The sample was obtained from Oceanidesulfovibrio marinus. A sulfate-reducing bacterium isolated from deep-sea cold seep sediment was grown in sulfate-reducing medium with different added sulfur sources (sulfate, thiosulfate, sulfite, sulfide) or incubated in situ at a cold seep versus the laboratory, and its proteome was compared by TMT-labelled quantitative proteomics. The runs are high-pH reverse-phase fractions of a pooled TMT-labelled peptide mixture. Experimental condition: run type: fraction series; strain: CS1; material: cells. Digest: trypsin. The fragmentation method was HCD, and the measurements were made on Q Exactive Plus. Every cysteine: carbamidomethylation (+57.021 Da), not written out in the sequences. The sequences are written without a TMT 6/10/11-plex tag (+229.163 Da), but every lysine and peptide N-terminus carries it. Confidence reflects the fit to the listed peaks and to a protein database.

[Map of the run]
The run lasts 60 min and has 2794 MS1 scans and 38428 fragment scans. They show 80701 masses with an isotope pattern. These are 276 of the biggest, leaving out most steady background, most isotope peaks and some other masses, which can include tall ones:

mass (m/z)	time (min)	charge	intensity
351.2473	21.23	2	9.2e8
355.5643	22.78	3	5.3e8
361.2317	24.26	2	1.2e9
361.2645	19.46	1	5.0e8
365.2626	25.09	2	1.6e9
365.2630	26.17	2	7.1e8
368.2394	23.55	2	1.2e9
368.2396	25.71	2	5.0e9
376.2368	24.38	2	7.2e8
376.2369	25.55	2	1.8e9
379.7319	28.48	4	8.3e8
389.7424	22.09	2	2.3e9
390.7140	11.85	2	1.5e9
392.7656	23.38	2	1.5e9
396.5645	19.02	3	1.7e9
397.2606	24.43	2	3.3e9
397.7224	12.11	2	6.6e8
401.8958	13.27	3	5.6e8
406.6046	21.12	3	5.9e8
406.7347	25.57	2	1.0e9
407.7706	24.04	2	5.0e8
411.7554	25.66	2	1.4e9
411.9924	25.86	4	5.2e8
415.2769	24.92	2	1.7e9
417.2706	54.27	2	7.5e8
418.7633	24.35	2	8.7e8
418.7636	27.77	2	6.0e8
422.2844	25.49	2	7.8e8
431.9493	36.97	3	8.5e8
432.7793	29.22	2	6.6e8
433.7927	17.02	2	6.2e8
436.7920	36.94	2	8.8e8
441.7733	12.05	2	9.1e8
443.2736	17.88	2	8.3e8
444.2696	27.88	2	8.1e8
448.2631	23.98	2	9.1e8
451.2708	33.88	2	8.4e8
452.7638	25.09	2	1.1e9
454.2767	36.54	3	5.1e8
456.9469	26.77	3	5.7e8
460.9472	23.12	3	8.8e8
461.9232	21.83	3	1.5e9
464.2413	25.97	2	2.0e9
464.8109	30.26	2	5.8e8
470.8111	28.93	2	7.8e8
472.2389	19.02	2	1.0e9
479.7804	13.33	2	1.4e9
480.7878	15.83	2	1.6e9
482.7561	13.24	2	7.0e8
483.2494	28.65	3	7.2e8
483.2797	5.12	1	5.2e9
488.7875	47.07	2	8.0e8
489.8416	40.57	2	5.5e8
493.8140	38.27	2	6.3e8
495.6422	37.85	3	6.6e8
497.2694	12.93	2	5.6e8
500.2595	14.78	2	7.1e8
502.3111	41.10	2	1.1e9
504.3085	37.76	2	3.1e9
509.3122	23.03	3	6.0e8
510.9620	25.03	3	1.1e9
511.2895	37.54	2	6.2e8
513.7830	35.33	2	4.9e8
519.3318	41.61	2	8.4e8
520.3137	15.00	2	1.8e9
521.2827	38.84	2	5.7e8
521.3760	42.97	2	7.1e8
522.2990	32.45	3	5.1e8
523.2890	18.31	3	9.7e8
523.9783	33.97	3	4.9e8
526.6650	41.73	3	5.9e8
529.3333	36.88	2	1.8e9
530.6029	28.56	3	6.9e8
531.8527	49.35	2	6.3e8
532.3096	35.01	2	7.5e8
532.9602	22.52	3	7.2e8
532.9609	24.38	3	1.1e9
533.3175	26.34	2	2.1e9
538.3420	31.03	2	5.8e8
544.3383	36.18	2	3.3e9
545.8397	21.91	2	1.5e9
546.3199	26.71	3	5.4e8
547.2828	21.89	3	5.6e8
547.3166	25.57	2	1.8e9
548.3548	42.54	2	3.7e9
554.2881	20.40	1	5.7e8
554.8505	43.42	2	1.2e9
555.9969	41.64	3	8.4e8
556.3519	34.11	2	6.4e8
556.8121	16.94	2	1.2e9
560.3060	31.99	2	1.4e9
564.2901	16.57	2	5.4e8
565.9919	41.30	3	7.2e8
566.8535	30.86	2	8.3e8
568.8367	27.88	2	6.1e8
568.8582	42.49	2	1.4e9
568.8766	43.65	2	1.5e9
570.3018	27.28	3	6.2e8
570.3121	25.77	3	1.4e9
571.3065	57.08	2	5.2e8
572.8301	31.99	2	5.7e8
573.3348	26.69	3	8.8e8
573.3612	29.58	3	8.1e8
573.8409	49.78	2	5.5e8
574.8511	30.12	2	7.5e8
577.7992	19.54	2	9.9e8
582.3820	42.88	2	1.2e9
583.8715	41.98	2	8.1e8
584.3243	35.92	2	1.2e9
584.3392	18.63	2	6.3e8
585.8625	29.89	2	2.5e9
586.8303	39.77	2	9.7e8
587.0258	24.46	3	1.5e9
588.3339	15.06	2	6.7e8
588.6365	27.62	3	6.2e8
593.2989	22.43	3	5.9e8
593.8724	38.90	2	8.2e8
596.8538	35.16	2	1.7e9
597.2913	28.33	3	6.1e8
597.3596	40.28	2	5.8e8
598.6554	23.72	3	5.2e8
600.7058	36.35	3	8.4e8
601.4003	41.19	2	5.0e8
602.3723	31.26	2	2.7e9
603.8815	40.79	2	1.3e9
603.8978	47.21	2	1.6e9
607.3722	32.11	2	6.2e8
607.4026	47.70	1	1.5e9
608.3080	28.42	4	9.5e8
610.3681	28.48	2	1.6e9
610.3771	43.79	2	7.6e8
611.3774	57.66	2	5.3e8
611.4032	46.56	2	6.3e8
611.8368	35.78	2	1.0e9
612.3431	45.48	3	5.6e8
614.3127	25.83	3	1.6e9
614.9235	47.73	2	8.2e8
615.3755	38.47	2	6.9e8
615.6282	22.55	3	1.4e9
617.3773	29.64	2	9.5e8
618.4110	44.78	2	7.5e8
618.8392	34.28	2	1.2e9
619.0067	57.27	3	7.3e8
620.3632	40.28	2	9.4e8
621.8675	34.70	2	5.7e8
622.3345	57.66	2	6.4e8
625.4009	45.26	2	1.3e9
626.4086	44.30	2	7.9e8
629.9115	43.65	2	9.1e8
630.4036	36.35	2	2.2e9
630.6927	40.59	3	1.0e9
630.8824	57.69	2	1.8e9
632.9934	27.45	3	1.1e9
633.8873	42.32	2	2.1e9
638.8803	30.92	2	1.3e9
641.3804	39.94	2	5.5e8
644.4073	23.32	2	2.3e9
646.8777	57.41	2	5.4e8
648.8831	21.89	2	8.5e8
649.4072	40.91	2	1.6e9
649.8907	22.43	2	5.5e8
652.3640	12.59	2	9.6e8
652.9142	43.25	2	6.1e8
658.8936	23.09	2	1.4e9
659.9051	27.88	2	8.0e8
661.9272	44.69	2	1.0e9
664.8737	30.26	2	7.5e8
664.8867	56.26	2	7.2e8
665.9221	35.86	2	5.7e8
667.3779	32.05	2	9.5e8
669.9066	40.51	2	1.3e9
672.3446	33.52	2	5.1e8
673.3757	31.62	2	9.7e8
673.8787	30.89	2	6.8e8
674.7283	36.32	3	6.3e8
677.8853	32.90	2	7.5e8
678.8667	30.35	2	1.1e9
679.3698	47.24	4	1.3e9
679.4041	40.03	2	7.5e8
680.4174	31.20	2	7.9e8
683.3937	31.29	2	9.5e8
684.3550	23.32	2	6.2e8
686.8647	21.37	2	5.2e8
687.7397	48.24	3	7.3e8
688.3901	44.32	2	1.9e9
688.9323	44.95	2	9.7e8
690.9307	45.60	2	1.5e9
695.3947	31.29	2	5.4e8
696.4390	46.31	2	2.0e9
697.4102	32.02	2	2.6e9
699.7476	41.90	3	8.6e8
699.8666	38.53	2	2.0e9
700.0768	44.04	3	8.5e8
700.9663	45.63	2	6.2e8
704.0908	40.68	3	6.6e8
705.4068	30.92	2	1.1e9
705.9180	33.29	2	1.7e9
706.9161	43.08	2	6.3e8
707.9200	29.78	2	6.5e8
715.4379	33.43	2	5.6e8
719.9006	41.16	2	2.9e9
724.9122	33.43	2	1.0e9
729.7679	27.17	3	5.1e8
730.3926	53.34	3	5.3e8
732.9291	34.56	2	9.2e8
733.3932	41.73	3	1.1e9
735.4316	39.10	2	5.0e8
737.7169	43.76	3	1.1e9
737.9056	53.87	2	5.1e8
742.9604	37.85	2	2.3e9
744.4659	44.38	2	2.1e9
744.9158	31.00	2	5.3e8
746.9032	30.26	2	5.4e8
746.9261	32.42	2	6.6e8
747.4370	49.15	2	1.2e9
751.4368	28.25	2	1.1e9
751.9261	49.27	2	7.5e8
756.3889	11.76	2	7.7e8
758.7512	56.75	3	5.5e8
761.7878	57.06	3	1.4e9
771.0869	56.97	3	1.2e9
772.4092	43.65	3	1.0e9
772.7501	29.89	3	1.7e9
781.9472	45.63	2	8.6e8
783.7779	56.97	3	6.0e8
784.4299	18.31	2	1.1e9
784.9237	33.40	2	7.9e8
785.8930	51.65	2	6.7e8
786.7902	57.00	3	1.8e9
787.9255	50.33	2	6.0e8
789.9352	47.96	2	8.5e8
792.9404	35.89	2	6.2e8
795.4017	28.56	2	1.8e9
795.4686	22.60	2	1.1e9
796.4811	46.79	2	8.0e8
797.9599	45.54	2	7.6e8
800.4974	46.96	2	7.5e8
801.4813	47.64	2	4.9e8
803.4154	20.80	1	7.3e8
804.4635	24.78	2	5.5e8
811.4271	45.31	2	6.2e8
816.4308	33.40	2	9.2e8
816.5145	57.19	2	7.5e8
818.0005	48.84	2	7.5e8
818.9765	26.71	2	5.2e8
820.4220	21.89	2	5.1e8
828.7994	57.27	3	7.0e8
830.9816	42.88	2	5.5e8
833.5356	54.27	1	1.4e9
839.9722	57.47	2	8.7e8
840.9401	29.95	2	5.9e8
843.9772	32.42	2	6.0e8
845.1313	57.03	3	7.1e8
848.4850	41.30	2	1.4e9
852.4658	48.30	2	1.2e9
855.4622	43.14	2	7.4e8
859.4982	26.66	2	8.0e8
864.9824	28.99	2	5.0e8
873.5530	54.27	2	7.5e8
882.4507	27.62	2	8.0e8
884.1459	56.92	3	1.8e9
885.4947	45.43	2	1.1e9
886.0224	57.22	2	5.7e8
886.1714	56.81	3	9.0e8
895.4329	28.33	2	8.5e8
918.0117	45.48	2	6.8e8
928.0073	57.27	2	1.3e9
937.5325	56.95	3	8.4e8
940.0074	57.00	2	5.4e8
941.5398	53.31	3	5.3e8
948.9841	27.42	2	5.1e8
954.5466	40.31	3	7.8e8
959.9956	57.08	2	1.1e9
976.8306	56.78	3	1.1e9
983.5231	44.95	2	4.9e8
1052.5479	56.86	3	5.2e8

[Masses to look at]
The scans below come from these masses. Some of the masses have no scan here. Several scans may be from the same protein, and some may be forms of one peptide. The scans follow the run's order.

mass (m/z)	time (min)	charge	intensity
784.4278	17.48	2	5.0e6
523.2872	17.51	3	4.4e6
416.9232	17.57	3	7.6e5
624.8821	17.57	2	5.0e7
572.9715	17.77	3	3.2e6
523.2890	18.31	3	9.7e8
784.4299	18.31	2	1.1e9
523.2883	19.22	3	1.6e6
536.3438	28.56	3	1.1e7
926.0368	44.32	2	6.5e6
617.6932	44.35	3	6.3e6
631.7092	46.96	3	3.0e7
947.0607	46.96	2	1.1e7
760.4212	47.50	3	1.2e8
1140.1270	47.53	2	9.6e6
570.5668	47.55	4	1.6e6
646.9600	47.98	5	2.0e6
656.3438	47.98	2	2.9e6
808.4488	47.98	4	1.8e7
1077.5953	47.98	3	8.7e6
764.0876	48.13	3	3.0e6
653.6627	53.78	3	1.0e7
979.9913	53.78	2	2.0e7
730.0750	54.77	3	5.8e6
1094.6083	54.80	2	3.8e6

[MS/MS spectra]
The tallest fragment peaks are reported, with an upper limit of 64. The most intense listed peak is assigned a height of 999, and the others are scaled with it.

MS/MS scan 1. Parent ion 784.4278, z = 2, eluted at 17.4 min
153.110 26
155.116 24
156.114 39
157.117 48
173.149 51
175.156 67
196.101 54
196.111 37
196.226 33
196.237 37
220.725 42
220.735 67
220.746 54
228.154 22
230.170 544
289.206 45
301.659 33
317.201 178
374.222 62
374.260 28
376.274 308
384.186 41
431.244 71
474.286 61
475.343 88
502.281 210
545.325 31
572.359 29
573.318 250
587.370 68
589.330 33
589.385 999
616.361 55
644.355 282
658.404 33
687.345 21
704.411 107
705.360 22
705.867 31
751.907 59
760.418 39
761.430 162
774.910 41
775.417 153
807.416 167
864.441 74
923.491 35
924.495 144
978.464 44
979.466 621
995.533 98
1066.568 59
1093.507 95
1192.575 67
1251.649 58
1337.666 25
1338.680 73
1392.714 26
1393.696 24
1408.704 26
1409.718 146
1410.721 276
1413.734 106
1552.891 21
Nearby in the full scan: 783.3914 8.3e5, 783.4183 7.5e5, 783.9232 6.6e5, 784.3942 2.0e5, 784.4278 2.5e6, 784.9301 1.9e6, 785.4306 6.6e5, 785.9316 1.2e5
Fragment matches: 376.274 (y1), 475.343 (y2), 589.385 (y3), 704.411 (y4), 761.430 (y5), 924.495 (y6), 995.533 (y7), 1066.568 (y8), 1251.649 (y11), 317.201 (b1), 374.222 (b2), 431.244 (b3), 502.281 (b4), 573.318 (b5), 644.355 (b6), 807.416 (b7), 864.441 (b8), 979.466 (b9), 1093.507 (b10), 1192.575 (b11), 572.359 (y3-NH3), 289.206 (a1), 474.286 (a4), 545.325 (a5), 616.361 (a6), 775.417 (precursor-H2O++), 230.170 (whole tag)
Interpretation: SGGAAAYGDNVK [high]

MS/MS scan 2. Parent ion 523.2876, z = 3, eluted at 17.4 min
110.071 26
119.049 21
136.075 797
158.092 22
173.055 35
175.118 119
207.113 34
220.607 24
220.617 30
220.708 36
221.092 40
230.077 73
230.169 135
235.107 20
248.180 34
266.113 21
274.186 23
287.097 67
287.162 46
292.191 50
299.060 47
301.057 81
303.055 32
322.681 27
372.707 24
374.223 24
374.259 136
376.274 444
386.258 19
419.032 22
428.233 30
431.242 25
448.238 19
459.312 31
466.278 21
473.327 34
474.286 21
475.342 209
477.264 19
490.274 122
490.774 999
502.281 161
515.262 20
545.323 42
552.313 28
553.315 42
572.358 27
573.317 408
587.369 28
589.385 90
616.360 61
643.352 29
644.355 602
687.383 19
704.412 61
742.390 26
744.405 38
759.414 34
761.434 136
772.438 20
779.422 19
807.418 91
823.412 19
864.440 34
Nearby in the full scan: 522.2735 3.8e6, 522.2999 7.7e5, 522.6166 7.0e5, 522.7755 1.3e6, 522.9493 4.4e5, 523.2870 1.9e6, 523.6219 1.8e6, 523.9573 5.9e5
Same neutral mass as scan 1, in a different charge state and at about the same time. The peaks in common include scan 1's b6, b7, b8, y1, y2, y3, y4 and y5.
Fragment matches: 376.274 (y1), 475.342 (y2), 589.385 (y3), 704.412 (y4), 761.434 (y5), 374.223 (b2), 431.242 (b3), 502.281 (b4), 573.317 (b5), 644.355 (b6), 807.418 (b7), 864.440 (b8), 572.358 (y3-NH3), 687.383 (y4-NH3), 744.405 (y5-NH3), 372.707 (y5-NH3++), 474.286 (a4), 545.323 (a5), 616.360 (a6), 779.422 (a7), 173.055 (internal GD), 207.113 (internal AY-CO), 221.092 (internal YG), 230.077 (internal DN), 235.107 (internal AY), 287.097 (internal GDN), 136.075 (Imm-Y), 230.169 (whole tag)
Interpretation: SGGAAAYGDNVK [high]

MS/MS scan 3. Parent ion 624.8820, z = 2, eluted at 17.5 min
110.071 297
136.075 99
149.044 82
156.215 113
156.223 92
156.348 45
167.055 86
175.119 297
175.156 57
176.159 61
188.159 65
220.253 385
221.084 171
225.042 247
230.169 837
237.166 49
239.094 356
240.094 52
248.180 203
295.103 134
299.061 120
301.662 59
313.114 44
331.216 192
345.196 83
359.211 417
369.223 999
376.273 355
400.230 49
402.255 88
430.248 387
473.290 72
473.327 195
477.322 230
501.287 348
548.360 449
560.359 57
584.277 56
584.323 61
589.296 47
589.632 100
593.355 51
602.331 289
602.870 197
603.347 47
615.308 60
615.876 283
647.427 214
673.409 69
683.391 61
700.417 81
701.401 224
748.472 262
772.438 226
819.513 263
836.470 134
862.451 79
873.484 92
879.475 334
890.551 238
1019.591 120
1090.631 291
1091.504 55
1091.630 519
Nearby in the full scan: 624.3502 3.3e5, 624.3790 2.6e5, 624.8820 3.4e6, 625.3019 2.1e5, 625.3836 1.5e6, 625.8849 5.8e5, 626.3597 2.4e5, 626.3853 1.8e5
Fragment matches: 376.273 (y1), 477.322 (y2), 548.360 (y3), 647.427 (y4), 748.472 (y5), 819.513 (y6), 890.551 (y7), 359.211 (b1), 430.248 (b2), 501.287 (b3), 602.331 (b4), 701.401 (b5), 772.438 (b6), 873.484 (b7), 584.323 (b4-H2O), 683.391 (b5-H2O), 331.216 (a1), 402.255 (a2), 473.290 (a3), 673.409 (a5), 615.876 (precursor-H2O++), 230.169 (whole tag)
Interpretation: EAATVATK [high]

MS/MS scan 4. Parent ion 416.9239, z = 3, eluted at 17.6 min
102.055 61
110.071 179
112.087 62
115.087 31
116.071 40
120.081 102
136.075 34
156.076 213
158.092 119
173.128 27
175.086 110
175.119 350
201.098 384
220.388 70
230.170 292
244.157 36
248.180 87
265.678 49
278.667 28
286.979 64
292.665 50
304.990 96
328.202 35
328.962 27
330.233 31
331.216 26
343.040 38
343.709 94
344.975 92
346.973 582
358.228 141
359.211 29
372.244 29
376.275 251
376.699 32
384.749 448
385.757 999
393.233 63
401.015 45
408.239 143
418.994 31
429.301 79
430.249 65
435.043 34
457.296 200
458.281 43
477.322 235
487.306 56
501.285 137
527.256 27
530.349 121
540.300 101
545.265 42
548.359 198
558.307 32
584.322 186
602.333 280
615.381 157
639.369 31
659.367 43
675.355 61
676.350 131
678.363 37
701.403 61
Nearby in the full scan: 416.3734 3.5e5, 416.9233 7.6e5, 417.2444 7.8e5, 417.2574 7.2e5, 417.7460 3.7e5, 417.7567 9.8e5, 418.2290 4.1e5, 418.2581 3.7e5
The same neutral mass as scan 3, at another charge and at about the same time. Recurring here: that scan's b1, b2, b3, b4, b5, y1, y2 and y3.
Fragment matches: 376.275 (y1), 477.322 (y2), 548.359 (y3), 359.211 (b1), 430.249 (b2), 501.285 (b3), 602.333 (b4), 701.403 (b5), 530.349 (y3-H2O), 265.678 (y3-H2O++), 584.322 (b4-H2O), 331.216 (a1), 102.055 (Imm-E), 230.170 (whole tag)
Interpretation: EAATVATK [high]

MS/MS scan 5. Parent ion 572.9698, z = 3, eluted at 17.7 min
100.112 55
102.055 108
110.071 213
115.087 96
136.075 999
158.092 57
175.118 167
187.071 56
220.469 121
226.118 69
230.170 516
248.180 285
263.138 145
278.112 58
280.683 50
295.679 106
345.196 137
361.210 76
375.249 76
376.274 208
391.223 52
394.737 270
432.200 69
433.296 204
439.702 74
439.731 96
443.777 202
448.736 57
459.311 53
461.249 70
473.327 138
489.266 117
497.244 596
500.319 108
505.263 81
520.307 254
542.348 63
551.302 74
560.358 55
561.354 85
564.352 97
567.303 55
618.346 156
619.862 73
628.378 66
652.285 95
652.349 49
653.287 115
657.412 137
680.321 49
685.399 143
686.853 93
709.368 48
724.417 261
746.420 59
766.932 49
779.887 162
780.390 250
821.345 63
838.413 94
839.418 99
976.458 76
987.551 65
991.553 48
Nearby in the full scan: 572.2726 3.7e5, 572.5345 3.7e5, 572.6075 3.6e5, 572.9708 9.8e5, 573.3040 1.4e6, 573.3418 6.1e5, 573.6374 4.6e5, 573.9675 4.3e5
Fragment matches: 376.274 (y1), 433.296 (y2), 561.354 (y3), 724.417 (y4), 686.853 (y9++), 345.196 (b1), 439.731 (b5++), 497.244 (b6++), 976.458 (b6-NH3), 136.075 (Imm-Y), 230.170 (whole tag)
Interpretation: DVYRDDYQGK [high]

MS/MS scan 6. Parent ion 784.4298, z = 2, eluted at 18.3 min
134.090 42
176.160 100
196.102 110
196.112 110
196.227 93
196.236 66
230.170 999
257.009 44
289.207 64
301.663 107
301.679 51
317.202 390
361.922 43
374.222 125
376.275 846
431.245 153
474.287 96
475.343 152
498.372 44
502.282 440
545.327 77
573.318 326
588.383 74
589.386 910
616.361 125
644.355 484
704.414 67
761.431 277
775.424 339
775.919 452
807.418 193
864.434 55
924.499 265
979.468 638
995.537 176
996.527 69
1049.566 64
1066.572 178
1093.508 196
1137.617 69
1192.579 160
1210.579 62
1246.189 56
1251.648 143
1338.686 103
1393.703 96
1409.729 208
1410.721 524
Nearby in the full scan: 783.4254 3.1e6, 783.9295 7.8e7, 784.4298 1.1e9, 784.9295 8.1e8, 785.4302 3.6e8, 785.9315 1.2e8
The same precursor as scan 1. Shared peaks include that scan's y2, y3, y4, y5, y6, y7, y8 and y11.
Fragment matches: 376.275 (y1), 475.343 (y2), 589.386 (y3), 704.414 (y4), 761.431 (y5), 924.499 (y6), 995.537 (y7), 1066.572 (y8), 1137.617 (y9), 1251.648 (y11), 317.202 (b1), 374.222 (b2), 431.245 (b3), 502.282 (b4), 573.318 (b5), 644.355 (b6), 807.418 (b7), 864.434 (b8), 979.468 (b9), 1093.508 (b10), 1192.579 (b11), 289.207 (a1), 474.287 (a4), 545.327 (a5), 616.361 (a6), 775.424 (precursor-H2O++), 775.919 (precursor-NH3++), 230.170 (whole tag)
Interpretation: SGGAAAYGDNVK [high]

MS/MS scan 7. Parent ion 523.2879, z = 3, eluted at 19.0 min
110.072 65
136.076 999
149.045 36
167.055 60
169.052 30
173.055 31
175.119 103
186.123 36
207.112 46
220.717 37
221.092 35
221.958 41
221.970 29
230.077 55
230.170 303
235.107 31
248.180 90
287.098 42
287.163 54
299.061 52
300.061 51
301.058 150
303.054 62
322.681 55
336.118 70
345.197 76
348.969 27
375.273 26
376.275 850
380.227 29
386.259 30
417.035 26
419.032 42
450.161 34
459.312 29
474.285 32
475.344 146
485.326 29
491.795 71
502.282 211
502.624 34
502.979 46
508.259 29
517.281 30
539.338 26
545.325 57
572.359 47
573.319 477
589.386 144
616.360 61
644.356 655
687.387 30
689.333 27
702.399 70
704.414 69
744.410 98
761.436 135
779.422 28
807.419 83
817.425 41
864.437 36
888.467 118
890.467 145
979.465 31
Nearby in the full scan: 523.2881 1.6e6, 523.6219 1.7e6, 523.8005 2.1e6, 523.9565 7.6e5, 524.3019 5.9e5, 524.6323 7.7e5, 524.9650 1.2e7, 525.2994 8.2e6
Same neutral mass as scan 1, at another charge, but 2 min later. The peaks in common include that scan's b7, b8, b9, y1, y2, y3, y4 and y5.
Fragment matches: 376.275 (y1), 475.344 (y2), 589.386 (y3), 704.414 (y4), 761.436 (y5), 502.282 (b4), 573.319 (b5), 644.356 (b6), 807.419 (b7), 864.437 (b8), 979.465 (b9), 572.359 (y3-NH3), 687.387 (y4-NH3), 744.410 (y5-NH3), 474.285 (a4), 545.325 (a5), 616.360 (a6), 779.422 (a7), 517.281 (precursor-H2O+++), 173.055 (internal GD), 207.112 (internal AY-CO), 221.092 (internal YG), 230.077 (internal DN), 235.107 (internal AY), 287.098 (internal GDN), 336.118 (internal YGD), 450.161 (internal YGDN), 136.076 (Imm-Y), 230.170 (whole tag)
Interpretation: SGGAAAYGDNVK [high]

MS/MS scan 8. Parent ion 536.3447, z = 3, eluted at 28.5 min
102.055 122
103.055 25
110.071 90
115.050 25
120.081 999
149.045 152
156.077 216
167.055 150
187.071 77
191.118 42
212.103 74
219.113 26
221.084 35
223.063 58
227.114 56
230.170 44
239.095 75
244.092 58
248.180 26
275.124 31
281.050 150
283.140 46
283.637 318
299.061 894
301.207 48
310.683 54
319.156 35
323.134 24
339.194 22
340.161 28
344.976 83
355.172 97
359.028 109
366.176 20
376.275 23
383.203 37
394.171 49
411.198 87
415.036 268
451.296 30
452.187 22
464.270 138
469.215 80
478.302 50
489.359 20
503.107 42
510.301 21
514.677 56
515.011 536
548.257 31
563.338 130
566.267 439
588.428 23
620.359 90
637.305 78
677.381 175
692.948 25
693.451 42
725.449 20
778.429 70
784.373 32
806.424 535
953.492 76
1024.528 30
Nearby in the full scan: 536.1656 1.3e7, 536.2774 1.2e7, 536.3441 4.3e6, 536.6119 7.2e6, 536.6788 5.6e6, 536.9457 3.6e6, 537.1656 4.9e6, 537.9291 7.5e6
Fragment matches: 376.275 (y1), 489.359 (y2), 588.428 (y3), 510.301 (b5++), 515.011 (precursor-CH4SO+++), 230.170 (whole tag)
Interpretation: KLGM[+15.9949]DVIK [fairly high]

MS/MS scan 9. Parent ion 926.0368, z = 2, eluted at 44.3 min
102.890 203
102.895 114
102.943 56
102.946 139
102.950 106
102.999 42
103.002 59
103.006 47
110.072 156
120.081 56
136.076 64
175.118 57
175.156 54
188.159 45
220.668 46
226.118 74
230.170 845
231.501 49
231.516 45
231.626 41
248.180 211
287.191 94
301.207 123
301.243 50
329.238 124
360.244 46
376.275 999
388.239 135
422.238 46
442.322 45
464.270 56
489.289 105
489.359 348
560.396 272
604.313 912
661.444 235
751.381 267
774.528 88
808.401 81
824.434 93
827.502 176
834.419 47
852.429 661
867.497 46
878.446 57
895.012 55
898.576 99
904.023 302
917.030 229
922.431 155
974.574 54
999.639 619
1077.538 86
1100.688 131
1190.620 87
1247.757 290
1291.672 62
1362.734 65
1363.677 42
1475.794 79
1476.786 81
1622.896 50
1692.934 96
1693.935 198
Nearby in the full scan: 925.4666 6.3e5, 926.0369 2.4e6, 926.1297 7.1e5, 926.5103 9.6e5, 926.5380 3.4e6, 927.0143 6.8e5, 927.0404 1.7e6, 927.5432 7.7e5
Fragment matches: 376.275 (y1), 489.359 (y2), 560.396 (y3), 661.444 (y4), 774.528 (y5), 999.639 (y7), 1100.688 (y8), 1247.757 (y9), 287.191 (b1), 388.239 (b2), 489.289 (b3), 604.313 (b4), 751.381 (b5), 852.429 (b6), 1077.538 (b8), 1190.620 (b9), 1291.672 (b10), 1475.794 (b12), 834.419 (b6-H2O), 360.244 (a2), 824.434 (a6), 917.030 (precursor-H2O++), 226.118 (internal PQ), 120.081 (Imm-F), 230.170 (whole tag), 1476.786 (b12 13C)
Interpretation: GTTDFTPQLTALK [high]

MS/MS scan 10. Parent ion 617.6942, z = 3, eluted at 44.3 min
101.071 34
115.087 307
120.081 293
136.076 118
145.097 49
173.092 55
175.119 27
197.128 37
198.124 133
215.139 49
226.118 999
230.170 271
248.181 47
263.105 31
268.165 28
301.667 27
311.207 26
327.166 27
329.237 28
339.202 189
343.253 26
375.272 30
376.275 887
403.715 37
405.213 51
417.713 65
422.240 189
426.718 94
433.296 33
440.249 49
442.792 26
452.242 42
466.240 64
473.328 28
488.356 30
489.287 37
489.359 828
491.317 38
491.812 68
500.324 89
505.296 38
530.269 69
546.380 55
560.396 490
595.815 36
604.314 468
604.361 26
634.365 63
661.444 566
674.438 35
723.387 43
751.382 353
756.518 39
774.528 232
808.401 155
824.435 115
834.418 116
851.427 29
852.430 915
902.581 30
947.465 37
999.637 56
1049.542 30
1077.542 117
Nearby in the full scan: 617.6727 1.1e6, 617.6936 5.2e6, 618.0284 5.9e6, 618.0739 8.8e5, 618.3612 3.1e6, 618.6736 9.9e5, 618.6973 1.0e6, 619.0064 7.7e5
Same neutral mass as scan 9, in a different charge state and at about the same time. Recurring here: scan 9's b6, b8, y1, y2, y3, y4, y5 and y7.
Fragment matches: 376.275 (y1), 489.359 (y2), 560.396 (y3), 661.444 (y4), 774.528 (y5), 902.581 (y6), 999.637 (y7), 500.324 (y7++), 489.287 (b3), 604.314 (b4), 751.382 (b5), 852.430 (b6), 1077.542 (b8), 756.518 (y5-H2O), 442.792 (y6-H2O++), 491.317 (y7-H2O++), 491.812 (y7-NH3++), 834.418 (b6-H2O), 723.387 (a5), 824.435 (a6), 1049.542 (a8), 145.097 (internal TA-CO), 173.092 (internal TA), 197.128 (internal LT-H2O), 198.124 (internal PQ-CO), 215.139 (internal LT), 226.118 (internal PQ), 263.105 (internal DF), 327.166 (internal TPQ), 339.202 (internal PQL), 440.249 (internal TPQL), 101.071 (Imm-Q), 120.081 (Imm-F), 230.170 (whole tag)
Interpretation: GTTDFTPQLTALK [high]

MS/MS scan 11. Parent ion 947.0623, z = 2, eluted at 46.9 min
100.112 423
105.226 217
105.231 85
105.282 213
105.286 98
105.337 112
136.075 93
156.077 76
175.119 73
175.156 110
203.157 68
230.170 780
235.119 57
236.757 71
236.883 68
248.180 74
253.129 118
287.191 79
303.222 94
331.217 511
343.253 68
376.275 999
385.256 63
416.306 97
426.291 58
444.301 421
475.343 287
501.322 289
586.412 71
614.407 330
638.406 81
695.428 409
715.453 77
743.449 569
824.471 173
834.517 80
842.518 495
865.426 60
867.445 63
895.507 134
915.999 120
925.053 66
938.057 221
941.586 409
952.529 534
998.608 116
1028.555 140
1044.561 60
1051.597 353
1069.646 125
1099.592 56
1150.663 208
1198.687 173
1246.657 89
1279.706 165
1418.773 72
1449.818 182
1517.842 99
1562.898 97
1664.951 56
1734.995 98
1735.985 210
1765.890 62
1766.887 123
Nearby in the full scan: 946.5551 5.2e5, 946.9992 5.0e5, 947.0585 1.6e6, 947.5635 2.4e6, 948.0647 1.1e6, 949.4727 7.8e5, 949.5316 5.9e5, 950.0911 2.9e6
Fragment matches: 376.275 (y1), 475.343 (y2), 638.406 (y3), 695.428 (y4), 824.471 (y5), 895.507 (y6), 952.529 (y7), 1051.597 (y8), 1150.663 (y9), 1279.706 (y10), 1449.818 (y12), 1562.898 (y13), 331.217 (b1), 444.301 (b2), 501.322 (b3), 614.407 (b4), 743.449 (b5), 842.518 (b6), 941.586 (b7), 998.608 (b8), 1069.646 (b9), 1198.687 (b10), 1418.773 (b12), 1517.842 (b13), 426.291 (b2-H2O), 303.222 (a1), 416.306 (a2), 586.412 (a4), 715.453 (a5), 938.057 (precursor-H2O++), 136.075 (Imm-Y), 230.170 (whole tag)
Interpretation: TIGLEVVGAEGYVK [high]

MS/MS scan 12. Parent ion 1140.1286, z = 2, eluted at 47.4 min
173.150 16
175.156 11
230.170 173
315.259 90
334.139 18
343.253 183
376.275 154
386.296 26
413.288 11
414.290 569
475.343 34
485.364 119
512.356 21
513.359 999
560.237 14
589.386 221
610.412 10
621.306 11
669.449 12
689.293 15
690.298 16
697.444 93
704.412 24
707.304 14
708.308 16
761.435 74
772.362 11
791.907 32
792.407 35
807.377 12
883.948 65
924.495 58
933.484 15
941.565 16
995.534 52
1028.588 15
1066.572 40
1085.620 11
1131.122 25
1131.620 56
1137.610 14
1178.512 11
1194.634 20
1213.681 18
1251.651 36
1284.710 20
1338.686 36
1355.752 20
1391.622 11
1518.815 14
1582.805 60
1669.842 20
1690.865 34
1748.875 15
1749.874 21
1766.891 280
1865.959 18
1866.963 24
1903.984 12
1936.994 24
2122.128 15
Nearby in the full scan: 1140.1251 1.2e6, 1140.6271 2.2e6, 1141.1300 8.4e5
Compared with scan 6, the neutral mass is about 711.40 Da heavier. Recurring here: scan 6's y3, y4, y5, y6, y7, y8, y9 and y11. Moved by the same mass: scan 6's b1 to 1028.588 (b8 here), b2 to 1085.620 (b9 here), b4 to 1213.681 (b11 here), b5 to 1284.710 (b12 here), b6 to 1355.752 (b13 here).
Fragment matches: 376.275 (y1), 475.343 (y2), 589.386 (y3), 704.412 (y4), 761.435 (y5), 924.495 (y6), 995.534 (y7), 1066.572 (y8), 1137.610 (y9), 1194.634 (y10), 1251.651 (y11), 1338.686 (y12), 1582.805 (y14), 791.907 (y14++), 1669.842 (y15), 1766.891 (y16), 883.948 (y16++), 1865.959 (y17), 933.484 (y17++), 1936.994 (y18), 343.253 (b1), 414.290 (b2), 513.359 (b3), 610.412 (b4), 697.444 (b5), 941.565 (b7), 1028.588 (b8), 1085.620 (b9), 1213.681 (b11), 1284.710 (b12), 1355.752 (b13), 1518.815 (b14), 1690.865 (b16), 1903.984 (b18), 1748.875 (y16-H2O), 1749.874 (y16-NH3), 315.259 (a1), 386.296 (a2), 485.364 (a3), 669.449 (a5), 1131.122 (precursor-H2O++), 1131.620 (precursor-NH3++), 230.170 (whole tag), 792.407 (y14++ 13C), 1866.963 (y17 13C)
Interpretation: IAVPSPFSGGAAAYGDNVK [high]

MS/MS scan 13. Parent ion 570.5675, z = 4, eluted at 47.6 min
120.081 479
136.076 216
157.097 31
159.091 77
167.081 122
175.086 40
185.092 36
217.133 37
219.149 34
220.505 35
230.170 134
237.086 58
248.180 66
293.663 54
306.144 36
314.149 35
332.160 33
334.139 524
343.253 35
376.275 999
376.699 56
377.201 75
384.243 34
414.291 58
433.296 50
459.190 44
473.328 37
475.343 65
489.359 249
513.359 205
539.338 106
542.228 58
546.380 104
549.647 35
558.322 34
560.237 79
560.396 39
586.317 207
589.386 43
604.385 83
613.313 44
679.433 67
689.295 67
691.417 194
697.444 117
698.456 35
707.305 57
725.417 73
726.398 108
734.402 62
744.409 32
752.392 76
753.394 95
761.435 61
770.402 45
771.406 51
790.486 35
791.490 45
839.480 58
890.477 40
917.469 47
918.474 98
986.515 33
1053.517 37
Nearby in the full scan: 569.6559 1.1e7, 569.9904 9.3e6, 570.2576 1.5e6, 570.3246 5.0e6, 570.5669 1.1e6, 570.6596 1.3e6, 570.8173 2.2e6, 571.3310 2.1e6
Same neutral mass as scan 12, at another charge and at about the same time. The peaks in common include scan 12's b1, b2, b3, b5, y1, y2, y3 and y5.
Fragment matches: 376.275 (y1), 475.343 (y2), 589.386 (y3), 761.435 (y5), 343.253 (b1), 414.291 (b2), 513.359 (b3), 697.444 (b5), 744.409 (y5-NH3), 679.433 (b5-H2O), 306.144 (internal AAY), 314.149 (internal SPF-H2O), 332.160 (internal SPF), 120.081 (Imm-F), 136.076 (Imm-Y), 230.170 (whole tag)
Interpretation: IAVPSPFSGGAAAYGDNVK [fairly high]

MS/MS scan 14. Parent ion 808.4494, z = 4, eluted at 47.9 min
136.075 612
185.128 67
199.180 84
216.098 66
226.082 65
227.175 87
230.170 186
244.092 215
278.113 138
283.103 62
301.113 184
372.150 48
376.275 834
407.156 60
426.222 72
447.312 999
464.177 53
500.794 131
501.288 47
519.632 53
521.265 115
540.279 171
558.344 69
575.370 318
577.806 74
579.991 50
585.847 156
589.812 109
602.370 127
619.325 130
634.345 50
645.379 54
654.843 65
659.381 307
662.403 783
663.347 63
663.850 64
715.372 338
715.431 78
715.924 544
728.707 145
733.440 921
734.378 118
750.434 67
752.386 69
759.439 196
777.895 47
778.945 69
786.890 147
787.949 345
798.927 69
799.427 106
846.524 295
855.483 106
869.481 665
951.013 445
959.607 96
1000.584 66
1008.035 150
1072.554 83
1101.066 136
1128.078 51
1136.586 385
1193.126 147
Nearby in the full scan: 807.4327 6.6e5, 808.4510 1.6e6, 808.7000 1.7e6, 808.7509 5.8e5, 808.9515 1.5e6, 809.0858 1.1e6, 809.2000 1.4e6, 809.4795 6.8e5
Fragment matches: 376.275 (y1), 447.312 (y2), 575.370 (y3), 662.403 (y4), 733.440 (y5), 846.524 (y6), 959.607 (y7), 1000.584 (b5), 500.794 (b5++), 585.847 (b7++), 659.381 (b8++), 715.924 (b9++), 759.439 (b10++), 787.949 (b11++), 869.481 (b12++), 951.013 (b13++), 1008.035 (b14++), 1072.554 (b15++), 1101.066 (b16++), 1136.586 (b17++), 1193.126 (b18++), 558.344 (y3-NH3), 645.379 (y4-NH3), 715.431 (y5-H2O), 750.434 (b10-H2O++), 778.945 (b11-H2O++), 1128.078 (b17-NH3++), 185.128 (internal AL), 199.180 (internal LI-CO), 216.098 (internal SQ), 226.082 (internal NE-H2O), 227.175 (internal LI), 244.092 (internal NE), 278.113 (internal YN), 283.103 (internal NEG-H2O), 301.113 (internal NEG), 372.150 (internal NEGA), 407.156 (internal YNE), 464.177 (internal YNEG), 136.075 (Imm-Y), 230.170 (whole tag)
Interpretation: SKNPDGLFISGYYNEGALIASQAK [high]

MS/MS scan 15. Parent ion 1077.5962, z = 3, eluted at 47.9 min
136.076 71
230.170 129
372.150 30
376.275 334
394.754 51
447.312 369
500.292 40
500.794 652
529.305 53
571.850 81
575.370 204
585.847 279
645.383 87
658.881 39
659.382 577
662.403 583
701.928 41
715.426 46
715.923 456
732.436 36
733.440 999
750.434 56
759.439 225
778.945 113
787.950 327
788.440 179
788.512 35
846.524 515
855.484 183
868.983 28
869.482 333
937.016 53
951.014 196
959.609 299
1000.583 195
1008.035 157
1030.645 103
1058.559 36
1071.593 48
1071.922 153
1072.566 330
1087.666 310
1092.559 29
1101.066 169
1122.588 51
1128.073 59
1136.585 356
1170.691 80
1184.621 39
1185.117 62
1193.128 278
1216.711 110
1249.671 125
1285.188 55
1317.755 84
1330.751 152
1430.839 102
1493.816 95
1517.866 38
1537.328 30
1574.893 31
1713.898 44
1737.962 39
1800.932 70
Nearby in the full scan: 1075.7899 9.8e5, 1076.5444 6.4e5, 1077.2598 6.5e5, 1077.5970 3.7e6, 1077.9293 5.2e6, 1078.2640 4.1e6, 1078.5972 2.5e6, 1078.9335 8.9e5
Same neutral mass as scan 14, in a different charge state and at about the same time. The peaks in common include that scan's b18++, y1, y2, y3, y4, y5, y6 and y7.
Fragment matches: 376.275 (y1), 447.312 (y2), 575.370 (y3), 662.403 (y4), 733.440 (y5), 846.524 (y6), 959.609 (y7), 1030.645 (y8), 1087.666 (y9), 1216.711 (y10), 1330.751 (y11), 1493.816 (y12), 1713.898 (y14), 1800.932 (y15), 394.754 (b3++), 1000.583 (b5), 500.794 (b5++), 529.305 (b6++), 1170.691 (b7), 585.847 (b7++), 1317.755 (b8), 659.382 (b8++), 1430.839 (b9), 715.923 (b9++), 1517.866 (b10), 759.439 (b10++), 1574.893 (b11), 787.950 (b11++), 1737.962 (b12), 869.482 (b12++), 951.014 (b13++), 1008.035 (b14++), 1072.566 (b15++), 1101.066 (b16++), 1136.585 (b17++), 1193.128 (b18++), 1249.671 (b19++), 1285.188 (b20++), 645.383 (y4-NH3), 715.426 (y5-H2O), 750.434 (b10-H2O++), 778.945 (b11-H2O++), 1092.559 (b16-NH3++), 1128.073 (b17-NH3++), 1184.621 (b18-NH3++), 1071.593 (precursor-H2O+++), 1071.922 (precursor-NH3+++), 372.150 (internal NEGA), 136.076 (Imm-Y), 230.170 (whole tag), 1185.117 (b18-NH3++ 13C)
Interpretation: SKNPDGLFISGYYNEGALIASQAK [high]

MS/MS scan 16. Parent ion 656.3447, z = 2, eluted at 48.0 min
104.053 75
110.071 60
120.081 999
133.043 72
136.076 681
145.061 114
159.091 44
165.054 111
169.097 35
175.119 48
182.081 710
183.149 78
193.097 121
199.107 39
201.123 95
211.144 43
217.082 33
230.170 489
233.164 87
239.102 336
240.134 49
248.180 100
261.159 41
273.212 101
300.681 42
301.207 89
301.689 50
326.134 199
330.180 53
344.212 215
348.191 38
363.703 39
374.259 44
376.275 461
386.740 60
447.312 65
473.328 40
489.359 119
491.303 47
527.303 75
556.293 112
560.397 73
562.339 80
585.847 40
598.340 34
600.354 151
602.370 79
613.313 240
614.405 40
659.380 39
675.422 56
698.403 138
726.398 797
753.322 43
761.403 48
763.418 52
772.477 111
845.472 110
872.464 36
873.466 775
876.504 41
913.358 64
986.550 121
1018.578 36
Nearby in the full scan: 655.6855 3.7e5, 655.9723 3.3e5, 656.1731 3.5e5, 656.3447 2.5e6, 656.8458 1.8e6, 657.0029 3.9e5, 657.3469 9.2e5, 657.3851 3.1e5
Fragment matches: 182.081 (y1), 239.102 (y2), 326.134 (y3), 344.212 (b1), 556.293 (b3), 613.313 (b4), 726.398 (b5), 873.466 (b6), 986.550 (b7), 698.403 (a5), 845.472 (a6), 145.061 (internal SG), 201.123 (internal IS), 233.164 (internal LF-CO), 261.159 (internal LF), 330.180 (internal FIS-H2O), 348.191 (internal FIS), 120.081 (Imm-F), 136.076 (Imm-Y), 230.170 (whole tag)
Interpretation: NPDGLFISGY [high]

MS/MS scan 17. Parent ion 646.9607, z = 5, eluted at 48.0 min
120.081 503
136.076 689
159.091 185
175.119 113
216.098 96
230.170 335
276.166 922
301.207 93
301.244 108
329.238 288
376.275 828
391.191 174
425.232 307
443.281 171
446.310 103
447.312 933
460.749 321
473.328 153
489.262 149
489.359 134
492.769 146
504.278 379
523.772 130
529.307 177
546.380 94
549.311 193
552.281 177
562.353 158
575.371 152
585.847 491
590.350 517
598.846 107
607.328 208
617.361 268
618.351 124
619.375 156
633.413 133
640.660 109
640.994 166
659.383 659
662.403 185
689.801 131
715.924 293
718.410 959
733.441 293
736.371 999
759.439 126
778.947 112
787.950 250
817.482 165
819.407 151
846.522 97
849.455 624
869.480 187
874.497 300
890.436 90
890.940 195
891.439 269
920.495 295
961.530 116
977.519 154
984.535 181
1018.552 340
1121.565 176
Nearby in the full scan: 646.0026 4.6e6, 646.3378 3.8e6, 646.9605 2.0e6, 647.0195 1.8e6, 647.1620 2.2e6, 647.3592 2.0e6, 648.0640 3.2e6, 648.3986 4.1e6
Same neutral mass as scan 15, in a different charge state and at about the same time. Shared peaks include scan 15's b11++, b12++, y1, y2, y3, y4, y5 and y6.
Fragment matches: 376.275 (y1), 447.312 (y2), 575.371 (y3), 662.403 (y4), 733.441 (y5), 846.522 (y6), 443.281 (b4++), 529.307 (b6++), 585.847 (b7++), 659.383 (b8++), 715.924 (b9++), 759.439 (b10++), 787.950 (b11++), 869.480 (b12++), 778.947 (b11-H2O++), 120.081 (Imm-F), 136.076 (Imm-Y), 230.170 (whole tag)
Interpretation: SKNPDGLFISGYYNEGALIASQAK [high]

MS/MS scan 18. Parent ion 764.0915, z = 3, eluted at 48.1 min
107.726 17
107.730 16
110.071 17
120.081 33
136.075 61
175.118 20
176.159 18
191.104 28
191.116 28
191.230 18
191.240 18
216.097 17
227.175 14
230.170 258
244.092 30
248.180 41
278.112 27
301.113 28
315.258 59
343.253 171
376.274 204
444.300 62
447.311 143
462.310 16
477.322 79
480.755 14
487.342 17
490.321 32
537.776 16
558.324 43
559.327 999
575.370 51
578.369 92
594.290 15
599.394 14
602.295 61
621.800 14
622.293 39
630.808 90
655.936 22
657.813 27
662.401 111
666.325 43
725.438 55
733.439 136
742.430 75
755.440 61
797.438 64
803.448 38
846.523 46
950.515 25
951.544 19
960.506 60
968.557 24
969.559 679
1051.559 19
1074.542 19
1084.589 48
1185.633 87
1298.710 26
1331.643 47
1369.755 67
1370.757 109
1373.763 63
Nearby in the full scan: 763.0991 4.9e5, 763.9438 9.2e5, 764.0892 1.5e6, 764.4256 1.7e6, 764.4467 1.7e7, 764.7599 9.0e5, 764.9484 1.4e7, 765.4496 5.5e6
Compared with scan 15, this peptide measures about 940.51 Da lighter. The peaks in common include scan 15's y1, y2, y3, y4, y5 and y6. Shifted by that mass: scan 15's b9 to 490.321 (b2 here), b12 to 797.438 (b5 here).
Fragment matches: 376.274 (y1), 447.311 (y2), 575.370 (y3), 662.401 (y4), 733.439 (y5), 846.523 (y6), 490.321 (b2), 797.438 (b5), 960.506 (b6), 1074.542 (b7), 1331.643 (b10), 301.113 (internal NEG), 120.081 (Imm-F), 136.075 (Imm-Y), 230.170 (whole tag)
Interpretation: FISGYYNEGALIASQAK [fairly high]

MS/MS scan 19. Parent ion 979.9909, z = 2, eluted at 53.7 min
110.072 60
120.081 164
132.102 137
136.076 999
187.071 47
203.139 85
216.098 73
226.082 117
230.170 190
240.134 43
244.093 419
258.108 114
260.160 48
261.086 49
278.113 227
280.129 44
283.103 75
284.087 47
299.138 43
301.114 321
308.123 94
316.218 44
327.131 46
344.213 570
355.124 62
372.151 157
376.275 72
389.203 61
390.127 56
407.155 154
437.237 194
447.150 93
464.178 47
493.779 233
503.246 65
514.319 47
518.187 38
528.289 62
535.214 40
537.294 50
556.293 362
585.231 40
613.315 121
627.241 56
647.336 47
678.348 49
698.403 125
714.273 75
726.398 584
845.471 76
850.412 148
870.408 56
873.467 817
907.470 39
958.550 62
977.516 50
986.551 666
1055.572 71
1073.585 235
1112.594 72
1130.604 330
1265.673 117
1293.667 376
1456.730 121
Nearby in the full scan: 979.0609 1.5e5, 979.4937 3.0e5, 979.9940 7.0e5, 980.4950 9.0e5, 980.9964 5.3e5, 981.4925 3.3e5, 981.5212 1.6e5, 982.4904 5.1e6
Relative to scan 16, this peptide measures about 647.29 Da heavier. Shared peaks include scan 16's b1, b3, b4, b5, b6 and b7.
Fragment matches: 132.102 (y1), 203.139 (y2), 260.160 (y3), 389.203 (y4), 503.246 (y5), 344.213 (b1), 556.293 (b3), 613.315 (b4), 726.398 (b5), 873.467 (b6), 986.551 (b7), 1073.585 (b8), 1130.604 (b9), 1293.667 (b10), 1456.730 (b11), 1055.572 (b8-H2O), 1112.594 (b9-H2O), 316.218 (a1), 698.403 (a5), 845.471 (a6), 958.550 (a7), 1265.673 (a10), 187.071 (internal EG), 216.098 (internal NE-CO), 226.082 (internal NE-H2O), 244.093 (internal NE), 258.108 (internal EGA), 278.113 (internal YN), 283.103 (internal NEG-H2O), 299.138 (internal YY-CO), 301.114 (internal NEG), 308.123 (internal SGY), 327.131 (internal YY), 372.151 (internal NEGA), 407.155 (internal YNE), 464.178 (internal YNEG), 120.081 (Imm-F), 136.076 (Imm-Y), 230.170 (whole tag)
Interpretation: NPDGLFISGYYNEGAL [high]

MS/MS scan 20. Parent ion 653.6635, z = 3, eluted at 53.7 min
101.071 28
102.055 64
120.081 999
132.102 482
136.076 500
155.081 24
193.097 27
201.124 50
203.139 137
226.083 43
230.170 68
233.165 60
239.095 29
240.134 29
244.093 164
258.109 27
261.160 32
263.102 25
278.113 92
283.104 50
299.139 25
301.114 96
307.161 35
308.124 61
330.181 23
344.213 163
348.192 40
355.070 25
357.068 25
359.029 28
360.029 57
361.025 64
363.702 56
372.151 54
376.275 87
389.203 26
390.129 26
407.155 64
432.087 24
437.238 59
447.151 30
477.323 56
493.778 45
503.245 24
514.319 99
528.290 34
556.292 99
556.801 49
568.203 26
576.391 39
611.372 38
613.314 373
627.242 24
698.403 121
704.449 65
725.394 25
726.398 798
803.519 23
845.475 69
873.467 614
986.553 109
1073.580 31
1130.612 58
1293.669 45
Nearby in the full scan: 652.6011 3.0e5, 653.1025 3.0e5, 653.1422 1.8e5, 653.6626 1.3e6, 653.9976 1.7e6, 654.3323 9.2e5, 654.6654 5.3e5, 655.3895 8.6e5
Same neutral mass as scan 19, in a different charge state and at about the same time. Shared peaks include scan 19's b7, b8, b9, b10, y1, y2, y4 and y5.
Fragment matches: 132.102 (y1), 203.139 (y2), 389.203 (y4), 503.245 (y5), 344.213 (b1), 556.292 (b3), 613.314 (b4), 726.398 (b5), 873.467 (b6), 986.553 (b7), 1073.580 (b8), 1130.612 (b9), 1293.669 (b10), 698.403 (a5), 845.475 (a6), 201.124 (internal IS), 226.083 (internal NE-H2O), 233.165 (internal LF-CO), 244.093 (internal NE), 258.109 (internal EGA), 261.160 (internal LF), 278.113 (internal YN), 283.104 (internal NEG-H2O), 301.114 (internal NEG), 308.124 (internal SGY), 330.181 (internal FIS-H2O), 348.192 (internal FIS), 372.151 (internal NEGA), 407.155 (internal YNE), 102.055 (Imm-E), 120.081 (Imm-F), 136.076 (Imm-Y), 230.170 (whole tag)
Interpretation: NPDGLFISGYYNEGAL [high]

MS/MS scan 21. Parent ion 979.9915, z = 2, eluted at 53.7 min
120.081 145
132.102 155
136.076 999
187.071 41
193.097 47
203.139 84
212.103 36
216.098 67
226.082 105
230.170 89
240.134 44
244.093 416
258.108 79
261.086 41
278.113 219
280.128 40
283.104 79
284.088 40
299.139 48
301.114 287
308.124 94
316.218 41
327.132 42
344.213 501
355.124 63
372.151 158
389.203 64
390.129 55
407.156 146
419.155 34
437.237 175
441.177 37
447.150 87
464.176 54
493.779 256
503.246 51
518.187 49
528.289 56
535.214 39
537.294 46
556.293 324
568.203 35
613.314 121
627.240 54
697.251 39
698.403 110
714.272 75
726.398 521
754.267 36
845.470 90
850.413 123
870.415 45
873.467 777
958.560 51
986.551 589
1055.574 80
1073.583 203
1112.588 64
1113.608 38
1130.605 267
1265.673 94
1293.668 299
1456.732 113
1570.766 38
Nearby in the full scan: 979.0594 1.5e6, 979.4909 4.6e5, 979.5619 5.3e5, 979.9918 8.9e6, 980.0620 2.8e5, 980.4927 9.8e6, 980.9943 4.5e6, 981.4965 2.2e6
Same neutral mass as scan 20, at another charge and at about the same time. Recurring here: that scan's b7, b8, b9, b10, y1, y2, y4 and y5.
Fragment matches: 132.102 (y1), 203.139 (y2), 389.203 (y4), 503.246 (y5), 344.213 (b1), 556.293 (b3), 613.314 (b4), 726.398 (b5), 873.467 (b6), 986.551 (b7), 1073.583 (b8), 1130.605 (b9), 1293.668 (b10), 1456.732 (b11), 1570.766 (b12), 1055.574 (b8-H2O), 1112.588 (b9-H2O), 316.218 (a1), 698.403 (a5), 845.470 (a6), 958.560 (a7), 1265.673 (a10), 187.071 (internal EG), 216.098 (internal NE-CO), 226.082 (internal NE-H2O), 244.093 (internal NE), 258.108 (internal EGA), 278.113 (internal YN), 283.104 (internal NEG-H2O), 299.139 (internal YY-CO), 301.114 (internal NEG), 308.124 (internal SGY), 327.132 (internal YY), 372.151 (internal NEGA), 407.156 (internal YNE), 441.177 (internal YYN), 464.176 (internal YNEG), 120.081 (Imm-F), 136.076 (Imm-Y), 230.170 (whole tag)
Interpretation: NPDGLFISGYYNEGAL [high]

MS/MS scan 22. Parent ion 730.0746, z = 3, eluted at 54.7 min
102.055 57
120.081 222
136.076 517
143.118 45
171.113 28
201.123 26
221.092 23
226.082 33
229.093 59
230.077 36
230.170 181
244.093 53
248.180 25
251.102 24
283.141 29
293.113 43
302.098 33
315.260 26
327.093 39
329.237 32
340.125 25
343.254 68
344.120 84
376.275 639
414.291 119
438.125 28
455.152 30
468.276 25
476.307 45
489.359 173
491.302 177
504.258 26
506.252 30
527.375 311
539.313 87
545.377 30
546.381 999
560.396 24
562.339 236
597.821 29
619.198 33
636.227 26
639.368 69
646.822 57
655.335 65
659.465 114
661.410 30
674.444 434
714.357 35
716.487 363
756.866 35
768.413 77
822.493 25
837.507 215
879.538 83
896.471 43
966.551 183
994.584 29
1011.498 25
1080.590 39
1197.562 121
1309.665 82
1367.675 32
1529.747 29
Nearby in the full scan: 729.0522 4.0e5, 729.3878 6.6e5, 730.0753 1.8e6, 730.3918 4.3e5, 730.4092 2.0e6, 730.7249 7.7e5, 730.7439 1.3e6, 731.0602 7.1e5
Fragment matches: 376.275 (y1), 489.359 (y2), 546.381 (y3), 659.465 (y4), 716.487 (y5), 994.584 (y7), 343.254 (b1), 414.291 (b2), 527.375 (b3), 674.444 (b4), 837.507 (b5), 966.551 (b6), 1080.590 (b7), 1309.665 (b9), 1529.747 (b11), 315.260 (a1), 143.118 (internal GI-CO), 171.113 (internal GI), 221.092 (internal YG), 226.082 (internal EN-H2O), 229.093 (internal NN), 230.077 (internal ND), 244.093 (internal EN), 293.113 (internal YE), 344.120 (internal NND), 102.055 (Imm-E), 120.081 (Imm-F), 136.076 (Imm-Y), 230.170 (whole tag)
Interpretation: IAIFYENNDYGIGLK [high]
Probable co-eluting peptide: VFYEQDADLGFLADK, charge 3, m/z 730.39; its peaks: 476.307 (b2), 491.302 (y2), 562.339 (y3), 639.368 (b3), 768.413 (b4), 822.493 (y5), 896.471 (b5), 1011.498 (b6), 1197.562 (b8), 1367.675 (b10)

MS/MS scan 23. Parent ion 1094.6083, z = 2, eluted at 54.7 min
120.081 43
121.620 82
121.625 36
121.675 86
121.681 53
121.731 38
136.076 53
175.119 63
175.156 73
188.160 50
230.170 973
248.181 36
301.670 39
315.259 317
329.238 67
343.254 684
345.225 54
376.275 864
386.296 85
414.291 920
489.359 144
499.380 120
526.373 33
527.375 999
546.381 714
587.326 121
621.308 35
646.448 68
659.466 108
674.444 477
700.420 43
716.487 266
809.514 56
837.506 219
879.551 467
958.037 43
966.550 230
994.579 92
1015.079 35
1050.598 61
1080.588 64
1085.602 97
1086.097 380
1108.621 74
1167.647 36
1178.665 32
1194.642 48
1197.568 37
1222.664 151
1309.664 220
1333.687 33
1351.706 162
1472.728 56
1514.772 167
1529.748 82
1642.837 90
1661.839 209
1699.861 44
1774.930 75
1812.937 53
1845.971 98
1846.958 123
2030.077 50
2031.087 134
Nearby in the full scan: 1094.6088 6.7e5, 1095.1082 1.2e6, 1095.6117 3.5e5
The same neutral mass as scan 22, in a different charge state and at about the same time. Recurring here: that scan's b9, b11, y1, y2, y3, y4, y5 and y7.
Fragment matches: 376.275 (y1), 489.359 (y2), 546.381 (y3), 659.466 (y4), 716.487 (y5), 879.551 (y6), 994.579 (y7), 1108.621 (y8), 1222.664 (y9), 1351.706 (y10), 1514.772 (y11), 1661.839 (y12), 1774.930 (y13), 1845.971 (y14), 343.254 (b1), 414.291 (b2), 527.375 (b3), 674.444 (b4), 837.506 (b5), 966.550 (b6), 1080.588 (b7), 1194.642 (b8), 1309.664 (b9), 1472.728 (b10), 1529.748 (b11), 1642.837 (b12), 1699.861 (b13), 1812.937 (b14), 1333.687 (y10-H2O), 315.259 (a1), 386.296 (a2), 499.380 (a3), 646.448 (a4), 809.514 (a5), 1085.602 (precursor-H2O++), 1086.097 (precursor-NH3++), 120.081 (Imm-F), 136.076 (Imm-Y), 230.170 (whole tag)
Interpretation: IAIFYENNDYGIGLK [high]

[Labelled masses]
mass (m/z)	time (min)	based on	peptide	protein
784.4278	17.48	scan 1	SGGAAAYGDNVK	Branched-chain amino acid ABC transporter substrate-binding protein (A0ABX6NFS6)
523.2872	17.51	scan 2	SGGAAAYGDNVK	Branched-chain amino acid ABC transporter substrate-binding protein (A0ABX6NFS6)
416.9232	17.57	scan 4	EAATVATK	Branched-chain amino acid ABC transporter substrate-binding protein (A0ABX6NFS6)
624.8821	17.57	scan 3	EAATVATK	Branched-chain amino acid ABC transporter substrate-binding protein (A0ABX6NFS6)
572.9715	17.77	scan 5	DVYRDDYQGK	Branched-chain amino acid ABC transporter substrate-binding protein (A0ABX6NFS6)
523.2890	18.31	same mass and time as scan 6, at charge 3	SGGAAAYGDNVK	Branched-chain amino acid ABC transporter substrate-binding protein (A0ABX6NFS6)
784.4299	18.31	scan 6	SGGAAAYGDNVK	Branched-chain amino acid ABC transporter substrate-binding protein (A0ABX6NFS6)
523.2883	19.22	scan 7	SGGAAAYGDNVK	Branched-chain amino acid ABC transporter substrate-binding protein (A0ABX6NFS6)
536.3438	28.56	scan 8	KLGM[+15.9949]DVIK	Branched-chain amino acid ABC transporter substrate-binding protein (A0ABX6NFS6)
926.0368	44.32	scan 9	GTTDFTPQLTALK	Branched-chain amino acid ABC transporter substrate-binding protein (A0ABX6NFS6)
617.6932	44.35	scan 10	GTTDFTPQLTALK	Branched-chain amino acid ABC transporter substrate-binding protein (A0ABX6NFS6)
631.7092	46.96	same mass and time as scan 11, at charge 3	TIGLEVVGAEGYVK	Branched-chain amino acid ABC transporter substrate-binding protein (A0ABX6NFS6)
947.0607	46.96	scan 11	TIGLEVVGAEGYVK	Branched-chain amino acid ABC transporter substrate-binding protein (A0ABX6NFS6)
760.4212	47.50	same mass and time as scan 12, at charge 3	IAVPSPFSGGAAAYGDNVK	Branched-chain amino acid ABC transporter substrate-binding protein (A0ABX6NFS6)
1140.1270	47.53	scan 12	IAVPSPFSGGAAAYGDNVK	Branched-chain amino acid ABC transporter substrate-binding protein (A0ABX6NFS6)
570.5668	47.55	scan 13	IAVPSPFSGGAAAYGDNVK	Branched-chain amino acid ABC transporter substrate-binding protein (A0ABX6NFS6)
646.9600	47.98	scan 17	SKNPDGLFISGYYNEGALIASQAK	Branched-chain amino acid ABC transporter substrate-binding protein (A0ABX6NFS6)
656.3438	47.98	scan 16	NPDGLFISGY	Branched-chain amino acid ABC transporter substrate-binding protein (A0ABX6NFS6)
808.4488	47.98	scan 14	SKNPDGLFISGYYNEGALIASQAK	Branched-chain amino acid ABC transporter substrate-binding protein (A0ABX6NFS6)
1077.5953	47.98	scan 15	SKNPDGLFISGYYNEGALIASQAK	Branched-chain amino acid ABC transporter substrate-binding protein (A0ABX6NFS6)
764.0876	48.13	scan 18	FISGYYNEGALIASQAK	Branched-chain amino acid ABC transporter substrate-binding protein (A0ABX6NFS6)
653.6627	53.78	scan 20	NPDGLFISGYYNEGAL	Branched-chain amino acid ABC transporter substrate-binding protein (A0ABX6NFS6)
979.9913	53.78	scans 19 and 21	NPDGLFISGYYNEGAL	Branched-chain amino acid ABC transporter substrate-binding protein (A0ABX6NFS6)
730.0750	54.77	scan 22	IAIFYENNDYGIGLK	Branched-chain amino acid ABC transporter substrate-binding protein (A0ABX6NFS6)
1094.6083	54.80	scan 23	IAIFYENNDYGIGLK	Branched-chain amino acid ABC transporter substrate-binding protein (A0ABX6NFS6)

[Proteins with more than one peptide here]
- Scans 1, 2, 3, 4, 5, 6, 7, 8, 9, 10, 11, 12, 13, 14, 15, 16, 17, 18, 19, 20, 21, 22 and 23: 12 peptides of Branched-chain amino acid ABC transporter substrate-binding protein (E8L03_05720, A0ABX6NFS6). These scans cover residues 29-47, 81-88, 147-156, 171-185 and 194-252 of its 383 residues.